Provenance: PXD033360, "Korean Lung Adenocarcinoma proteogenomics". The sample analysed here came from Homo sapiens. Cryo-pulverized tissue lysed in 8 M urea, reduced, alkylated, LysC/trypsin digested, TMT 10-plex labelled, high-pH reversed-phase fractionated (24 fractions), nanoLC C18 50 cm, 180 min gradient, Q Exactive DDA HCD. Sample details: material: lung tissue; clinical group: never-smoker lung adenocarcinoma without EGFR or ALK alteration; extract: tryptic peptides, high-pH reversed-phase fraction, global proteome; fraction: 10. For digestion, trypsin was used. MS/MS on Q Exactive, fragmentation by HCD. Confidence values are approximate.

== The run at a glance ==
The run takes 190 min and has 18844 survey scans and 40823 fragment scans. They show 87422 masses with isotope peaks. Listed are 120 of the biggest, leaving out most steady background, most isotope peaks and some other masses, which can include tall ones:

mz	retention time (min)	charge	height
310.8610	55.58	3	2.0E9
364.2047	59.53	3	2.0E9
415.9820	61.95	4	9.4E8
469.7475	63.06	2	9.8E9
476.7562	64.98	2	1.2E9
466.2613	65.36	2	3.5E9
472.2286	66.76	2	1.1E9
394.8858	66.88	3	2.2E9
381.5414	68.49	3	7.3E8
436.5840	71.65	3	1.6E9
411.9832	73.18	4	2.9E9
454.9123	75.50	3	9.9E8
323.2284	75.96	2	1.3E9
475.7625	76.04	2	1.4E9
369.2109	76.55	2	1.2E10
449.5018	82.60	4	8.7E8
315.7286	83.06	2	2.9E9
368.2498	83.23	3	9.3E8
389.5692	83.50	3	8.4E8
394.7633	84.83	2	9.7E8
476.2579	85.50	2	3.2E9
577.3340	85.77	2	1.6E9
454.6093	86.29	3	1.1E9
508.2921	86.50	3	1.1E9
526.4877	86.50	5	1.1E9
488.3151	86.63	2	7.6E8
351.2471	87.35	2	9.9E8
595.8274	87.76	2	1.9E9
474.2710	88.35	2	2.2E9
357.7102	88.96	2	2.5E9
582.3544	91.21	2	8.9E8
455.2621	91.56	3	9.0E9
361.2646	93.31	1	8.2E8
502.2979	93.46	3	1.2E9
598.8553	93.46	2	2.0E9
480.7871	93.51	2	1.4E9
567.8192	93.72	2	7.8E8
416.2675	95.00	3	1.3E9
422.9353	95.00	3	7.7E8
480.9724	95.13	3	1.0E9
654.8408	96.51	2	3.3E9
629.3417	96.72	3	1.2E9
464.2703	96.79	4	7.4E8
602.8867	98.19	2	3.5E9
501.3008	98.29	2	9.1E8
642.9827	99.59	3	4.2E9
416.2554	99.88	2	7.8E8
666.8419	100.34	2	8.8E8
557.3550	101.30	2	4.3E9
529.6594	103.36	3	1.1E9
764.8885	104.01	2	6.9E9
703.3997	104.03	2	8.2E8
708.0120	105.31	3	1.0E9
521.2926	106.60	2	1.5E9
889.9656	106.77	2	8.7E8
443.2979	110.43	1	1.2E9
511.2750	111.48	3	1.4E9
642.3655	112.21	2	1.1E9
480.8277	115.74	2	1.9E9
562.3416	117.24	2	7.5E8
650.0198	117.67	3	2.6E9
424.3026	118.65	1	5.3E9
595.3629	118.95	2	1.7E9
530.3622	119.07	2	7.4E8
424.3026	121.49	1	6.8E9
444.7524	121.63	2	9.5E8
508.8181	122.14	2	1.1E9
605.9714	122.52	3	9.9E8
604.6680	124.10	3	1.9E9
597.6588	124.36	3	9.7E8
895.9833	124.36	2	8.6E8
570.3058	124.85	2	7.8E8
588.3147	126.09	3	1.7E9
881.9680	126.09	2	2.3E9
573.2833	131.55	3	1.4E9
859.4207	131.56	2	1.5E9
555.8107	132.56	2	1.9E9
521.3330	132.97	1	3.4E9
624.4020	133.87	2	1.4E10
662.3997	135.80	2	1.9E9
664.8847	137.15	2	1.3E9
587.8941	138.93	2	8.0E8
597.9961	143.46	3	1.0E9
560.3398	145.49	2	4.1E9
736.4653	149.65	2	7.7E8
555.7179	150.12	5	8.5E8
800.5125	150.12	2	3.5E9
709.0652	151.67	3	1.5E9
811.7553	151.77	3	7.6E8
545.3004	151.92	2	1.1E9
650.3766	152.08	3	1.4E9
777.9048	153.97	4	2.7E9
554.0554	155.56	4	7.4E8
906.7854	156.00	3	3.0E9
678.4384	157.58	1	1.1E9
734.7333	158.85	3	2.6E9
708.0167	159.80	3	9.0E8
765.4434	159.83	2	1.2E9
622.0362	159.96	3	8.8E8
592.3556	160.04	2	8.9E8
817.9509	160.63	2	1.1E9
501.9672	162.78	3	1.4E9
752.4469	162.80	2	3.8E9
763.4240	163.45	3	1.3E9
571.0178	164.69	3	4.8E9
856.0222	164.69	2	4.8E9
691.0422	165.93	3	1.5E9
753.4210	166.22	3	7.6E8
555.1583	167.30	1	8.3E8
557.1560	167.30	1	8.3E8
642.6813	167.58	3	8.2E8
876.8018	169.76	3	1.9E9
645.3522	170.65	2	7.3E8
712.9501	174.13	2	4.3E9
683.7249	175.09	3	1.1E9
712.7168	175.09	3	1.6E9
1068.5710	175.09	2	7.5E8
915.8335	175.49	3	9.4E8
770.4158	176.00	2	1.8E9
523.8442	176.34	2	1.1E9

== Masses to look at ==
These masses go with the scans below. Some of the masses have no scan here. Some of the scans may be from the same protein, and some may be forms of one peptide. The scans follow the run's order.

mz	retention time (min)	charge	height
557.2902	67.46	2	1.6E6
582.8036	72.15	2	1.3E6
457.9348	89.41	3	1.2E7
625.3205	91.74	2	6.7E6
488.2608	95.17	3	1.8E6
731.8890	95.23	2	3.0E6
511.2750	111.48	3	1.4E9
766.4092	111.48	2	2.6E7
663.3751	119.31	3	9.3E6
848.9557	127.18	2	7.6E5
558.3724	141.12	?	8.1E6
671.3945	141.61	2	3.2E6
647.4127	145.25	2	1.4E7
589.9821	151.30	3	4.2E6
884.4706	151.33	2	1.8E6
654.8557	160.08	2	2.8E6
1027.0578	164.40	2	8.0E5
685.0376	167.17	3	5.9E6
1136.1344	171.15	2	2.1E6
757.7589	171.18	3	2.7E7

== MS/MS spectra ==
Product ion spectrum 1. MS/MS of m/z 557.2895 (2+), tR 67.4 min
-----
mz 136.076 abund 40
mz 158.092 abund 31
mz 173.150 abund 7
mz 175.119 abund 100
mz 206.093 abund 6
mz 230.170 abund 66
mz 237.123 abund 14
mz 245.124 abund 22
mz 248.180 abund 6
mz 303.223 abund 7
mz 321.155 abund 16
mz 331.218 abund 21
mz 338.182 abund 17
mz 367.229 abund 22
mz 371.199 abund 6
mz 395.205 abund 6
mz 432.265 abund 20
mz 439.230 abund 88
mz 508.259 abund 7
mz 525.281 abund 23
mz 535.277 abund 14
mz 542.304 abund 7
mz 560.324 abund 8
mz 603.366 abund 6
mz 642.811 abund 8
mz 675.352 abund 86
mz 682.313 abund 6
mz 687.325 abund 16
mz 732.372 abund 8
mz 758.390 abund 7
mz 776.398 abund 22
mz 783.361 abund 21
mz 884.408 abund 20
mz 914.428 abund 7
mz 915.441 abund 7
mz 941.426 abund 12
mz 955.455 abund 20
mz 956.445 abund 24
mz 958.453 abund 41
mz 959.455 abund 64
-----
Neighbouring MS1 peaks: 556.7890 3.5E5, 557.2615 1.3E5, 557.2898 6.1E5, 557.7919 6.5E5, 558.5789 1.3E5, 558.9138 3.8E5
Peak identities: y1 = 175.119, y2 = 338.182, y3 = 439.230, y5 = 682.313, y6 = 783.361, b1 = 331.218, b2 = 432.265, b3 = 560.324, b4 = 675.352, b5 = 776.398, y1-NH3 = 158.092, y2-NH3 = 321.155, b5-H2O = 758.390, a1 = 303.223, Y immonium = 136.076, cleaved tag = 230.170
Putative peptide: (+229.16)-TTQDTYR, probability 99%
From: Cilia- and flagella-associated protein 276 (CFAP276, Q5T5A4)

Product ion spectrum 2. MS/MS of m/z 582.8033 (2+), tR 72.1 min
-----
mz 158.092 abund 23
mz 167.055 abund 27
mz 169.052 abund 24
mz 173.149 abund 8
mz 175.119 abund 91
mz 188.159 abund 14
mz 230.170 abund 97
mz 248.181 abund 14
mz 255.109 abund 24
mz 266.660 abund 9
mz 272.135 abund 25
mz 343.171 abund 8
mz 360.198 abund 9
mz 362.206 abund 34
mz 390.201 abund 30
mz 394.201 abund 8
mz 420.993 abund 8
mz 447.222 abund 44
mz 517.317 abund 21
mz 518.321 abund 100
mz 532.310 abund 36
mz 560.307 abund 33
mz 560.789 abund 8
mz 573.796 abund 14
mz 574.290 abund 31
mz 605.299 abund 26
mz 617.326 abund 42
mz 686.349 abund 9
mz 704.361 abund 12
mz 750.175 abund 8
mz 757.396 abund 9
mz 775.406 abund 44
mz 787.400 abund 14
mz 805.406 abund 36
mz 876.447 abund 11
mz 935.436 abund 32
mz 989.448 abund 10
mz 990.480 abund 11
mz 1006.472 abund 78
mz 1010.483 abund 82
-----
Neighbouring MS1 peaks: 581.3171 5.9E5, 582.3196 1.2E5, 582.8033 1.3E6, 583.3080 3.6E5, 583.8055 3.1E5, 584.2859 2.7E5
Peak identities: y1 = 175.119, y3 = 360.198, y6 = 605.299, y8 = 775.406, b1 = 390.201, b2 = 447.222, b3 = 560.307, b4 = 617.326, b5 = 704.361, b6 = 805.406, b7 = 876.447, b8 = 990.480, y1-NH3 = 158.092, y2-NH3 = 272.135, y3-NH3 = 343.171, y8-H2O = 757.396, b5-H2O = 686.349, b6-H2O = 787.400, a1 = 362.206, a3 = 532.310, precursor-H2O²⁺ = 573.796, precursor-NH3²⁺ = 574.290, cleaved tag = 230.170
Putative peptide: (+229.16)-C(+57.02)GIGSTANR, probability 99%
From: Protein mono-ADP-ribosyltransferase PARP4 (PARP4, Q9UKK3)

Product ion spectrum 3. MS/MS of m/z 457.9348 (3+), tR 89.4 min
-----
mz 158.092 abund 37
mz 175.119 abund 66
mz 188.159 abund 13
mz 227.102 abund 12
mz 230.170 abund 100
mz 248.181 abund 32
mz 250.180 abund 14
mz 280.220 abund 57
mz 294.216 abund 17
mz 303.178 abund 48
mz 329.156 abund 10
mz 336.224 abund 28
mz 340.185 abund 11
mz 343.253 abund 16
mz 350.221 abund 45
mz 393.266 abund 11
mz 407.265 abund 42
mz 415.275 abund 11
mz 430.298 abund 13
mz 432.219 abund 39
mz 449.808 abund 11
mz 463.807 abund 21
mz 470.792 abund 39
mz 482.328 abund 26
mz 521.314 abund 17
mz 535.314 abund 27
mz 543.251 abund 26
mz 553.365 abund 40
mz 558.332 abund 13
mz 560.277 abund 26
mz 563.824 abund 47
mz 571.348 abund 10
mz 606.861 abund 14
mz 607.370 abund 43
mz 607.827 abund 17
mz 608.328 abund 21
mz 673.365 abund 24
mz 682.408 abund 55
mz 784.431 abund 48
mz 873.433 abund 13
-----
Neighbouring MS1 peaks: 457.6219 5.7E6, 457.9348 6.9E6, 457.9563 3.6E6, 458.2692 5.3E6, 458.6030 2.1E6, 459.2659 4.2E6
Peak identities: y1 = 175.119, y3 = 303.178, y4 = 432.219, y5 = 560.277, y6 = 673.365, y8 = 873.433, b1 = 343.253, b2²⁺ = 250.180, b4²⁺ = 350.221, b6²⁺ = 470.792, b7²⁺ = 535.314, b8²⁺ = 563.824, y1-NH3 = 158.092, y5-NH3 = 543.251, b2-NH3 = 482.328, b3-NH3 = 553.365, b4-NH3 = 682.408, cleaved tag = 230.170
Putative peptide: (+229.16)-LRAELQEGAR, probability 99%
From: Apolipoprotein A-I (APOA1, P02647)

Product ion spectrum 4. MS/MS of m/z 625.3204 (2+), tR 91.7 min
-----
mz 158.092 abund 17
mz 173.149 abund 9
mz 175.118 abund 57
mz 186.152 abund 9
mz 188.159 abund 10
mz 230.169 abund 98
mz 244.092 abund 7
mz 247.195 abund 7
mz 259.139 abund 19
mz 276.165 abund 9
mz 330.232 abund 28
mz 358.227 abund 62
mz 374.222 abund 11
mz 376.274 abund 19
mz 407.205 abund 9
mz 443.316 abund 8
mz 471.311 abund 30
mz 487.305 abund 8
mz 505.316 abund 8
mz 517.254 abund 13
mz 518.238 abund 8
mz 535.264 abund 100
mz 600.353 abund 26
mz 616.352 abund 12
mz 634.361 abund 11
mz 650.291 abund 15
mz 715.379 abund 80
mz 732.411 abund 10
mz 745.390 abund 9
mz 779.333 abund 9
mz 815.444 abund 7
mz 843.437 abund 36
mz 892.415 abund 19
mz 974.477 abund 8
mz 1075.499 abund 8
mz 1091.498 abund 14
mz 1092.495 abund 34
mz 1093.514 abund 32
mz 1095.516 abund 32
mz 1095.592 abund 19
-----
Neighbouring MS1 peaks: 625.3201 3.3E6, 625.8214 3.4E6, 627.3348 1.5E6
Peak identities: y1 = 175.118, y2 = 276.165, y3 = 407.205, y4 = 535.264, y5 = 650.291, y6 = 779.333, y7 = 892.415, b1 = 358.227, b2 = 471.311, b3 = 600.353, b4 = 715.379, b5 = 843.437, b6 = 974.477, y1-NH3 = 158.092, y2-NH3 = 259.139, y4-H2O = 517.254, y4-NH3 = 518.238, a1 = 330.232, a2 = 443.316, a5 = 815.444, internal-DQ = 244.092, cleaved tag = 230.169
Putative peptide: (+229.16)-QIEDQMTR, probability 90%
From: Protein mono-ADP-ribosyltransferase PARP4 (PARP4, Q9UKK3)
Likely interfering peptide: (+229.16)-GSLEEEK(+229.16), 2+, precursor 625.35. Ions: b2 = 374.222, y1 = 376.274, b3 = 487.305, y2 = 505.316, b4 = 616.352, y3 = 634.361, b5 = 745.390

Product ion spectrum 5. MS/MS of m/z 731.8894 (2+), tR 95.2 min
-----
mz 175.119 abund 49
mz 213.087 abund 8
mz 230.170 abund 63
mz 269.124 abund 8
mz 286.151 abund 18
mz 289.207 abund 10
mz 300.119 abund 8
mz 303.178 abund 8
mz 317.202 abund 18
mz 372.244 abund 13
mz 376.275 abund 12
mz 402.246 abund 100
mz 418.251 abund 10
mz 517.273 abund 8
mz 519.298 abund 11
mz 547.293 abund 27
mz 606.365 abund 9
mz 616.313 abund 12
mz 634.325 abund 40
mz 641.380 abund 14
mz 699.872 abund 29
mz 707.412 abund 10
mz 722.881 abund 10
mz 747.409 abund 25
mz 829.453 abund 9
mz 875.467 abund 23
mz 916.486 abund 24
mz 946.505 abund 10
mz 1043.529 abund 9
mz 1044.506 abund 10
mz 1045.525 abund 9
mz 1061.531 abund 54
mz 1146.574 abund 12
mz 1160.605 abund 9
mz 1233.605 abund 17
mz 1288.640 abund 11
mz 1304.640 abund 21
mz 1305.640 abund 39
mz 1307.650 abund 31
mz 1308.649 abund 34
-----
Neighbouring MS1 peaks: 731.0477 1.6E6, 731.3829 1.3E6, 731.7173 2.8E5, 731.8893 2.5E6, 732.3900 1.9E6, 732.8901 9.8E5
Peak identities: y1 = 175.119, y2 = 303.178, y3 = 402.246, y4 = 517.273, y7 = 829.453, y8 = 916.486, y9 = 1045.525, y10 = 1146.574, b1 = 317.202, b2 = 418.251, b3 = 547.293, b4 = 634.325, b5 = 747.409, b6 = 875.467, b7 = 946.505, b8 = 1061.531, b9 = 1160.605, y2-NH3 = 286.151, b4-H2O = 616.313, b8-H2O = 1043.529, b8-NH3 = 1044.506, a1 = 289.207, a3 = 519.298, precursor-H2O²⁺ = 722.881, cleaved tag = 230.170
Putative peptide: (+229.16)-STESLQAN(+0.98)VQR, probability 99%
From: Large ribosomal subunit protein eL13 (RPL13, P26373)

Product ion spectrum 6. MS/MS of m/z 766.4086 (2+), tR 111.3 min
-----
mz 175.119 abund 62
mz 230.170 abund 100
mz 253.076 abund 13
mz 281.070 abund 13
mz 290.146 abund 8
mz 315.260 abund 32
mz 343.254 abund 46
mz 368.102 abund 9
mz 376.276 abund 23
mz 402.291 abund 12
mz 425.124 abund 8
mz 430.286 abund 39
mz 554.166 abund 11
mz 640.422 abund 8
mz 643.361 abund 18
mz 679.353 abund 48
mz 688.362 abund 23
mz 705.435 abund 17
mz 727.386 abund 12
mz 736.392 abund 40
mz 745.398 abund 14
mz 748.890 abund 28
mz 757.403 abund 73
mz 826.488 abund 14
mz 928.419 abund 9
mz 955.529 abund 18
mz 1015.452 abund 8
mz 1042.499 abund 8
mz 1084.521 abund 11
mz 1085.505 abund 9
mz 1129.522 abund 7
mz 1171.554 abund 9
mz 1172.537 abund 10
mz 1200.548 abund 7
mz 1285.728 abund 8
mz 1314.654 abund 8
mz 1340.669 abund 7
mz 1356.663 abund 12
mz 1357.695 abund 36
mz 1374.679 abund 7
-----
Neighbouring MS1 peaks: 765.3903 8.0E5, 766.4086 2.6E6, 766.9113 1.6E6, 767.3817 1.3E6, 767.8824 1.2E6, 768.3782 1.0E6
Peak identities: y1 = 175.119, y2 = 290.146, b1 = 343.254, b2 = 430.286, b4 = 640.422, b6 = 826.488, b7 = 955.529, b10 = 1357.695, b10²⁺ = 679.353, y9-H2O = 1084.521, y9-NH3 = 1085.505, y10-H2O = 1171.554, y10-NH3 = 1172.537, b10-NH3 = 1340.669, a1 = 315.260, a2 = 402.291, precursor-H2O²⁺ = 757.403, cleaved tag = 230.170
Putative peptide: (+229.16)-LSPLGEEMRDR, probability 99%
From: Apolipoprotein A-I (APOA1, P02647)

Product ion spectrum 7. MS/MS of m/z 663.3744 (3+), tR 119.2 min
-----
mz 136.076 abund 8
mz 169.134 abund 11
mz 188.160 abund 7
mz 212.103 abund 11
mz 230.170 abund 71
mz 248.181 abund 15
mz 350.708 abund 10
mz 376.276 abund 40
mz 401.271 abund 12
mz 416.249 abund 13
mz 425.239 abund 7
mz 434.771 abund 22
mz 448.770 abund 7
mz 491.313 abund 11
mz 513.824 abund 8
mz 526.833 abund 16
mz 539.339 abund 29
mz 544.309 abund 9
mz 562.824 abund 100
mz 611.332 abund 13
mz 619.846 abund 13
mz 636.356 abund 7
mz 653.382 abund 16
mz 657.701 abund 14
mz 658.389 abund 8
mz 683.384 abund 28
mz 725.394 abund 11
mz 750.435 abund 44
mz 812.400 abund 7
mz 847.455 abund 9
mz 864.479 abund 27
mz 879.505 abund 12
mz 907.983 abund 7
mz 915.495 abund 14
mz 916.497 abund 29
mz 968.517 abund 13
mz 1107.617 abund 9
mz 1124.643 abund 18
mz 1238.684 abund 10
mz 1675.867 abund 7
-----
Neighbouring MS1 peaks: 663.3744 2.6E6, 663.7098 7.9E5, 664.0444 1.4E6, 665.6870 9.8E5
Peak identities: y1 = 376.276, y2 = 539.339, y3 = 653.382, y4 = 750.435, y5 = 864.479, b1 = 416.249, b2 = 544.309, b3²⁺ = 350.708, b5²⁺ = 448.770, b7 = 1124.643, b7²⁺ = 562.824, b8 = 1238.684, b8²⁺ = 619.846, b10²⁺ = 725.394, y3-NH3 = 636.356, y5-NH3 = 847.455, b3-NH3 = 683.384, b5-NH3 = 879.505, b7-NH3 = 1107.617, b8-NH3²⁺ = 611.332, precursor-NH3³⁺ = 657.701, internal-NP = 212.103, internal-PVID = 425.239, Y immonium = 136.076, cleaved tag = 230.170
Putative peptide: (+229.16)-WQRPVIDNPNYK(+229.16), probability 99%
From: Calnexin (CANX, P27824)

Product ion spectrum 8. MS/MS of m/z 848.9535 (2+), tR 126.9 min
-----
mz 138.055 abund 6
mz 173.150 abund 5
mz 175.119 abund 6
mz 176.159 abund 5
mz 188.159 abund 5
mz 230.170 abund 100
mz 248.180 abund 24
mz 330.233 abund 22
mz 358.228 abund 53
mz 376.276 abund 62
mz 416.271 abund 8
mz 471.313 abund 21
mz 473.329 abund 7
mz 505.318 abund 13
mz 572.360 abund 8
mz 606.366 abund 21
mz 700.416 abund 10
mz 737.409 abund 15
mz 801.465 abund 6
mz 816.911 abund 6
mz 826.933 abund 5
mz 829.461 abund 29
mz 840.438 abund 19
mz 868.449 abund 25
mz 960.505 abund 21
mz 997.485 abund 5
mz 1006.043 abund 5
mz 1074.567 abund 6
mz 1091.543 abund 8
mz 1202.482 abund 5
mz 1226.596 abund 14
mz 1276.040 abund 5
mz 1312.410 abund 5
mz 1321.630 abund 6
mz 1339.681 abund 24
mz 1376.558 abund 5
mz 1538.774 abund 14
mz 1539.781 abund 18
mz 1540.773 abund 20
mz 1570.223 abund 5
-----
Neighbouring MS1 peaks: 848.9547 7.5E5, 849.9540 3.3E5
Peak identities: y1 = 376.276, y2 = 505.318, y3 = 606.366, y4 = 737.409, y5 = 868.449, y6 = 997.485, y8 = 1226.596, y9 = 1339.681, b1 = 358.228, b2 = 471.313, b3 = 572.360, b4 = 700.416, b5 = 829.461, b6 = 960.505, b7 = 1091.543, b9 = 1321.630, a1 = 330.233, a5 = 801.465, precursor-NH3²⁺ = 840.438, cleaved tag = 230.170
Putative peptide: (+229.16)-QLTQEMMTEK(+229.16), probability 99%
From: Kinectin (KTN1, Q86UP2)

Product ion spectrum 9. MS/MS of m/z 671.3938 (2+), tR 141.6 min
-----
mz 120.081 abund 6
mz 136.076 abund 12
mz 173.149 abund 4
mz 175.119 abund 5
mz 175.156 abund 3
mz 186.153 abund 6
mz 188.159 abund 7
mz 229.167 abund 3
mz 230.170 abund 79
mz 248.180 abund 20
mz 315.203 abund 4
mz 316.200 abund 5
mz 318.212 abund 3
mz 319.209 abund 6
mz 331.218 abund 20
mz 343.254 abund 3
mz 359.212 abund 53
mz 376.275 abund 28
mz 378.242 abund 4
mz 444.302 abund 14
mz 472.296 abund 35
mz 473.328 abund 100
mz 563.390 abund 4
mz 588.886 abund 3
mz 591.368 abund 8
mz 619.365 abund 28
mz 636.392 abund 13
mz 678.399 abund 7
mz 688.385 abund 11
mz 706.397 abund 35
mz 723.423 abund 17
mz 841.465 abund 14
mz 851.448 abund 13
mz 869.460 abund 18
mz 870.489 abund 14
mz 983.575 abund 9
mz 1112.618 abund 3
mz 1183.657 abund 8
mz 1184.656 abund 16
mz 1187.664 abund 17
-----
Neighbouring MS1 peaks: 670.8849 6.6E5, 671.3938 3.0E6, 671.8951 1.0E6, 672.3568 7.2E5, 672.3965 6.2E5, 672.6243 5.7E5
Peak identities: y1 = 376.275, y2 = 473.328, y3 = 636.392, y4 = 723.423, y5 = 870.489, y6 = 983.575, b1 = 359.212, b2 = 472.296, b3 = 619.365, b4 = 706.397, b5 = 869.460, b4-H2O = 688.385, b5-H2O = 851.448, a1 = 331.218, a2 = 444.302, a3 = 591.368, a4 = 678.399, a5 = 841.465, F immonium = 120.081, Y immonium = 136.076, cleaved tag = 230.170
Putative peptide: (+229.16)-ELFSYPK(+229.16), probability 99%
From: Protein mono-ADP-ribosyltransferase PARP4 (PARP4, Q9UKK3)

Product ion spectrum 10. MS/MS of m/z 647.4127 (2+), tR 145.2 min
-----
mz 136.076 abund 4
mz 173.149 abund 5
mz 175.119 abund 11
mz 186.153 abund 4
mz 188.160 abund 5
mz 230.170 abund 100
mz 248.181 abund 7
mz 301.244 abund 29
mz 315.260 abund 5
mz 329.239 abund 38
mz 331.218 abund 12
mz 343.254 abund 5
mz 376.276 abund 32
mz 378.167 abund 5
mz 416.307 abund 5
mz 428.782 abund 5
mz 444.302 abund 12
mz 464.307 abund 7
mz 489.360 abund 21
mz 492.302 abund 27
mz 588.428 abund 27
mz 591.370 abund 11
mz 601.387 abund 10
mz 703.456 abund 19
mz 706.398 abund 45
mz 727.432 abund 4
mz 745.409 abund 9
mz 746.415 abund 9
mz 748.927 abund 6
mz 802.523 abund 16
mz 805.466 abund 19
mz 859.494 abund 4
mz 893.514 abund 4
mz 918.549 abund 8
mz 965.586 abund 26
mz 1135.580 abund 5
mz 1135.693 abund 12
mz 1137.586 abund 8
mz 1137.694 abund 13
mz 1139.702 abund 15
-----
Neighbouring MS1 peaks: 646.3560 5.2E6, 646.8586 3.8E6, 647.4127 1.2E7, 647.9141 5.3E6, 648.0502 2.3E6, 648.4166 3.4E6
Peak identities: y1 = 376.276, y2 = 489.360, y3 = 588.428, y4 = 703.456, y5 = 802.523, y6 = 965.586, b1 = 329.239, b2 = 492.302, b3 = 591.370, b4 = 706.398, b5 = 805.466, b6 = 918.549, a1 = 301.244, a2 = 464.307, internal-YVD = 378.167, Y immonium = 136.076, cleaved tag = 230.170
Putative peptide: (+229.16)-VYVDVLK(+229.16), probability 99%
From: Apolipoprotein A-I (APOA1, P02647)

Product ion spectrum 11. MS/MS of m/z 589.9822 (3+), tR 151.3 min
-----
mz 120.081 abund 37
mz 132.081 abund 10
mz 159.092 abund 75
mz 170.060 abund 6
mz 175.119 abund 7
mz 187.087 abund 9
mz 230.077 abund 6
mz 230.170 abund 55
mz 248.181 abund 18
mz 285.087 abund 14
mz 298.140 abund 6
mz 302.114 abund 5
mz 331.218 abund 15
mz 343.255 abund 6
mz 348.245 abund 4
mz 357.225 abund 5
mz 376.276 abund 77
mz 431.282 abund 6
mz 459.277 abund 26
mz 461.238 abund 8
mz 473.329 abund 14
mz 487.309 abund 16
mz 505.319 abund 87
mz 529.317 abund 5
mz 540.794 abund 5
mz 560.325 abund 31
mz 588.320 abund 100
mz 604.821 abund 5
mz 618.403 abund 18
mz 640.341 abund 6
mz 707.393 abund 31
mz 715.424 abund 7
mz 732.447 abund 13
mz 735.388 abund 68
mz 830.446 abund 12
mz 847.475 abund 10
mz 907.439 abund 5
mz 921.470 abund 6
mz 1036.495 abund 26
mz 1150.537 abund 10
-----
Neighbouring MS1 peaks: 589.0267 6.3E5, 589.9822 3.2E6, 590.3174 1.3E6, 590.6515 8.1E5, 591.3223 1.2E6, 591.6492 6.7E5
Peak identities: y1 = 376.276, y2 = 505.319, y3 = 618.403, y4 = 732.447, y5 = 847.475, b1 = 331.218, b2 = 459.277, b3 = 588.320, b4 = 735.388, b5 = 921.470, b6 = 1036.495, b7 = 1150.537, y2-H2O = 487.309, y4-NH3 = 715.424, y5-NH3 = 830.446, a2 = 431.282, a3 = 560.325, a4 = 707.393, internal-DN = 230.077, internal-WD = 302.114, F immonium = 120.081, W immonium = 159.092, cleaved tag = 230.170
Putative peptide: (+229.16)-TQEFWDNLEK(+229.16), probability 99%
From: Apolipoprotein A-I (APOA1, P02647)

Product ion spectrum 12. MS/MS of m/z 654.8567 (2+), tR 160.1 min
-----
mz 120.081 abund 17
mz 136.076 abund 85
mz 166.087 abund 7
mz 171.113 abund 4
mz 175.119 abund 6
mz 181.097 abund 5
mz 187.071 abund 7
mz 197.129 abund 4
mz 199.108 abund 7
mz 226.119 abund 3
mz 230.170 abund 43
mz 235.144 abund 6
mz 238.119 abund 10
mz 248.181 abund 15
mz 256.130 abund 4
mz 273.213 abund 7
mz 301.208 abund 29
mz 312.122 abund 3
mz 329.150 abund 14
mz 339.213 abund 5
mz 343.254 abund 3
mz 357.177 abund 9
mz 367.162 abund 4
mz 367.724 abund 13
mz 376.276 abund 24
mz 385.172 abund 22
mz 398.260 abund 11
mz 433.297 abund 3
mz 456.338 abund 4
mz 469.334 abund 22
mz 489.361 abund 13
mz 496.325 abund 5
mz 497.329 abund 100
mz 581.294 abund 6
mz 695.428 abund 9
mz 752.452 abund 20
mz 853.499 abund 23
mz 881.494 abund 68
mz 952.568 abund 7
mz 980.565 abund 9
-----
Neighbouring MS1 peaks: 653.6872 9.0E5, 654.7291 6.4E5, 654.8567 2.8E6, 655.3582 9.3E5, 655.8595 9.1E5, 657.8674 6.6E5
Peak identities: y1 = 166.087, y2 = 329.150, b1 = 301.208, b2 = 398.260, b3 = 497.329, b5 = 695.428, b6 = 752.452, b7 = 881.494, b8 = 980.565, a1 = 273.213, a3 = 469.334, a7 = 853.499, a8 = 952.568, internal-PT-CO = 171.113, internal-PT-H2O = 181.097, internal-GE = 187.071, internal-PV = 197.129, internal-PT = 199.108, internal-PTG-H2O = 238.119, internal-PTG = 256.130, internal-PTGE = 385.172, internal-PVPTGE = 581.294, F immonium = 120.081, Y immonium = 136.076, cleaved tag = 230.170
Putative peptide: (+229.16)-APVPTGEVYF, probability 99%
From: Calnexin (CANX, P27824)

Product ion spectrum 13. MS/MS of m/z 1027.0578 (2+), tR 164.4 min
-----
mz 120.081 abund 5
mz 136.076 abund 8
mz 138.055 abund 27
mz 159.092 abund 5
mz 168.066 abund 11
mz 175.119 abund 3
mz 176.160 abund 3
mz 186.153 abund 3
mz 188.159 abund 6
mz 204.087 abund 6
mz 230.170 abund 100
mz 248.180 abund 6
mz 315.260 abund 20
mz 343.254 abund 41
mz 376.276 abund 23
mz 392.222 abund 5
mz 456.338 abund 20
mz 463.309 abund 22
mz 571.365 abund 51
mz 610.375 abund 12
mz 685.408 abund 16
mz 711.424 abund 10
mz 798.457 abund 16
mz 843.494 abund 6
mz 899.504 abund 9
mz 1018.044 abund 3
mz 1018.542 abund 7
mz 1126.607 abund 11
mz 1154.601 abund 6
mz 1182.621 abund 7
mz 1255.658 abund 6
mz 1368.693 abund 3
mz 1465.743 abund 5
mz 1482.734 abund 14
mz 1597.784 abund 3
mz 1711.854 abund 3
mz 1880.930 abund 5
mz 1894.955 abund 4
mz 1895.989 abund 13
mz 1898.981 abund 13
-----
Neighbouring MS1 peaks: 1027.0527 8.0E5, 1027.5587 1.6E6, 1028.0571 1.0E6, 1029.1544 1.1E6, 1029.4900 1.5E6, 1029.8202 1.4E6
Peak identities: y1 = 376.276, y2 = 463.309, y3 = 610.375, y4 = 711.424, y5 = 798.457, y6 = 899.504, y9 = 1182.621, y10 = 1368.693, y11 = 1482.734, y12 = 1597.784, b1 = 343.254, b2 = 456.338, b3 = 571.365, b4 = 685.408, b8 = 1154.601, b9 = 1255.658, a1 = 315.260, a8 = 1126.607, precursor-H2O²⁺ = 1018.044, precursor-NH3²⁺ = 1018.542, F immonium = 120.081, W immonium = 159.092, cleaved tag = 230.170
Putative peptide: (+229.16)-LLDNWD(-18.01)SVTSTFSK(+229.16), probability 65%; else (+229.16)-LLDNWDS(-18.01)VTSTFSK(+229.16), probability 25%
The doubt is over which residue is modified.
From: Apolipoprotein A-I (APOA1, P02647)

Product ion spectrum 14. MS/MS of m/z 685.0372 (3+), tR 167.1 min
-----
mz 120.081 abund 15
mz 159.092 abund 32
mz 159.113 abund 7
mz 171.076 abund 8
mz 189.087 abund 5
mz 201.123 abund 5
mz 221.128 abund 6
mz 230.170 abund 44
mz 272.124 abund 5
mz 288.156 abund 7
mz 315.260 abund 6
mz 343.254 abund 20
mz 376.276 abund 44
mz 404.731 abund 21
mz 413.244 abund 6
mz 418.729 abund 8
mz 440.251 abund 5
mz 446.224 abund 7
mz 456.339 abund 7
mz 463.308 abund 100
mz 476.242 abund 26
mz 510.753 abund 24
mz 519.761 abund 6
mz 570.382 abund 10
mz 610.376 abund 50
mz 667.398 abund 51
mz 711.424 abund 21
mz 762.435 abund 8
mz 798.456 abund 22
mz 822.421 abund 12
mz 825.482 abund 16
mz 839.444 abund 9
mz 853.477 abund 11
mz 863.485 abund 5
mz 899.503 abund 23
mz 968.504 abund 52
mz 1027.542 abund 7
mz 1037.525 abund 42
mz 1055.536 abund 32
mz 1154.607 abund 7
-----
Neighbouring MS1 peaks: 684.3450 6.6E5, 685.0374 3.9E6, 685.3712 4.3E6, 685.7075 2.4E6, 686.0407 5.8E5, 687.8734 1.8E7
Peak identities: y1 = 376.276, y2 = 463.308, y3 = 610.376, y4 = 711.424, y5 = 798.456, y6 = 899.503, b1 = 343.254, b2 = 456.339, b4 = 667.398, b5 = 853.477, b6 = 968.504, b7 = 1055.536, b8 = 1154.607, b7-H2O = 1037.525, a1 = 315.260, a5 = 825.482, a7 = 1027.542, internal-TS-H2O = 171.076, internal-TS = 189.087, internal-VT = 201.123, internal-SVT = 288.156, F immonium = 120.081, W immonium = 159.092, cleaved tag = 230.170
Putative peptide: (+229.16)-LLD(-18.01)NWDSVTSTFSK(+229.16), probability 85%
From: Apolipoprotein A-I (APOA1, P02647)

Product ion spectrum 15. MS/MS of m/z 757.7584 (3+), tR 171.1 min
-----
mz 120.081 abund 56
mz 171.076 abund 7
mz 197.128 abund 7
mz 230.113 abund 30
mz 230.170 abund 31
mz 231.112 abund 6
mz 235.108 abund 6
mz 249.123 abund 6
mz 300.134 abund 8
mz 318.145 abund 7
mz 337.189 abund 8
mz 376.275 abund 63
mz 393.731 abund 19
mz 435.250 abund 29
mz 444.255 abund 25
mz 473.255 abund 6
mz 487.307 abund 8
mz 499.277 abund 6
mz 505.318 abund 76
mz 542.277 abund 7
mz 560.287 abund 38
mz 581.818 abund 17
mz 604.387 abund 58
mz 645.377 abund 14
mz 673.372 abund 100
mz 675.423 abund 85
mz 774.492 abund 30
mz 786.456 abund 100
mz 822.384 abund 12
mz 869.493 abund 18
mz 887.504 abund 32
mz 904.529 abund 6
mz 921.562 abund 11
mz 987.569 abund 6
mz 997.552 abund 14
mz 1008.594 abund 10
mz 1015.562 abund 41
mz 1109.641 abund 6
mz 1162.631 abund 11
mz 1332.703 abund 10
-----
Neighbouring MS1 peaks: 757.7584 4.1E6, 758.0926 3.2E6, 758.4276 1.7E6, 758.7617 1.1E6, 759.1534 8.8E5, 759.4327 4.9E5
Peak identities: y1 = 376.275, y2 = 505.318, y3 = 604.387, y4 = 675.423, y5 = 774.492, y6 = 921.562, y7 = 1008.594, y8 = 1109.641, b2 = 473.255, b3 = 560.287, b4 = 673.372, b5 = 786.456, b6 = 887.504, b7 = 1015.562, b8 = 1162.631, y2-H2O = 487.307, y6-NH3 = 904.529, b3-H2O = 542.277, b6-H2O = 869.493, b7-H2O = 997.552, b10-H2O = 1332.703, a4 = 645.377, a7 = 987.569, internal-TQ = 230.113, internal-FT-H2O = 231.112, internal-SF = 235.108, internal-FT = 249.123, F immonium = 120.081, cleaved tag = 230.170
Putative peptide: (+229.16)-ENSLITQFTSFVAVEK(+229.16), probability 99%
From: Protein mono-ADP-ribosyltransferase PARP4 (PARP4, Q9UKK3)

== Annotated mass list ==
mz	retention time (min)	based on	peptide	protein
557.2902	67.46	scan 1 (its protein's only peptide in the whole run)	(+229.16)-TTQDTYR	CFAP276 (rests on one peptide)
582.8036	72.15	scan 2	(+229.16)-C(+57.02)GIGSTANR	PARP4
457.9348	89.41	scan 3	(+229.16)-LRAELQEGAR	APOA1
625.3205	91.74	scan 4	(+229.16)-QIEDQMTR	PARP4
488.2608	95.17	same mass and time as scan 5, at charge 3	(+229.16)-STESLQAN(+0.98)VQR	RPL13
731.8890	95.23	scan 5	(+229.16)-STESLQAN(+0.98)VQR	RPL13
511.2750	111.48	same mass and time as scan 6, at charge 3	(+229.16)-LSPLGEEMRDR	APOA1
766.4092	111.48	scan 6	(+229.16)-LSPLGEEMRDR	APOA1
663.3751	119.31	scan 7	(+229.16)-WQRPVIDNPNYK(+229.16)	CANX
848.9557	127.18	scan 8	(+229.16)-QLTQEMMTEK(+229.16)	KTN1
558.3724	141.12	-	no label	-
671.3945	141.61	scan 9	(+229.16)-ELFSYPK(+229.16)	PARP4
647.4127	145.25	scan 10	(+229.16)-VYVDVLK(+229.16)	APOA1
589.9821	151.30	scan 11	(+229.16)-TQEFWDNLEK(+229.16)	APOA1
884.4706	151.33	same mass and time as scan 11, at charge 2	(+229.16)-TQEFWDNLEK(+229.16)	APOA1
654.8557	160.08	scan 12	(+229.16)-APVPTGEVYF	CANX
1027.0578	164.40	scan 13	(+229.16)-LLDNWD(-18.01)SVTSTFSK(+229.16) (site uncertain)	APOA1
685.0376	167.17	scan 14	(+229.16)-LLD(-18.01)NWDSVTSTFSK(+229.16)	APOA1
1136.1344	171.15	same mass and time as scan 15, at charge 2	(+229.16)-ENSLITQFTSFVAVEK(+229.16)	PARP4
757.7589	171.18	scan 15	(+229.16)-ENSLITQFTSFVAVEK(+229.16)	PARP4

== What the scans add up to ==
- Scans 2, 4, 9 and 15: 4 peptides of Protein mono-ADP-ribosyltransferase PARP4 (PARP4, Q9UKK3). These scans cover residues 923-929, 1002-1010, 1038-1045 and 1165-1180 of its 1724 residues.
- Scans 3, 6, 10, 11, 13 and 14: 5 peptides of Apolipoprotein A-I (APOA1, P02647). These scans cover residues 41-47, 70-83, 92-101, 146-155 and 165-175 of its 267 residues.
- Scans 7 and 12: 2 peptides of Calnexin (CANX, P27824). These scans cover residues 62-71 and 369-380 of its 592 residues.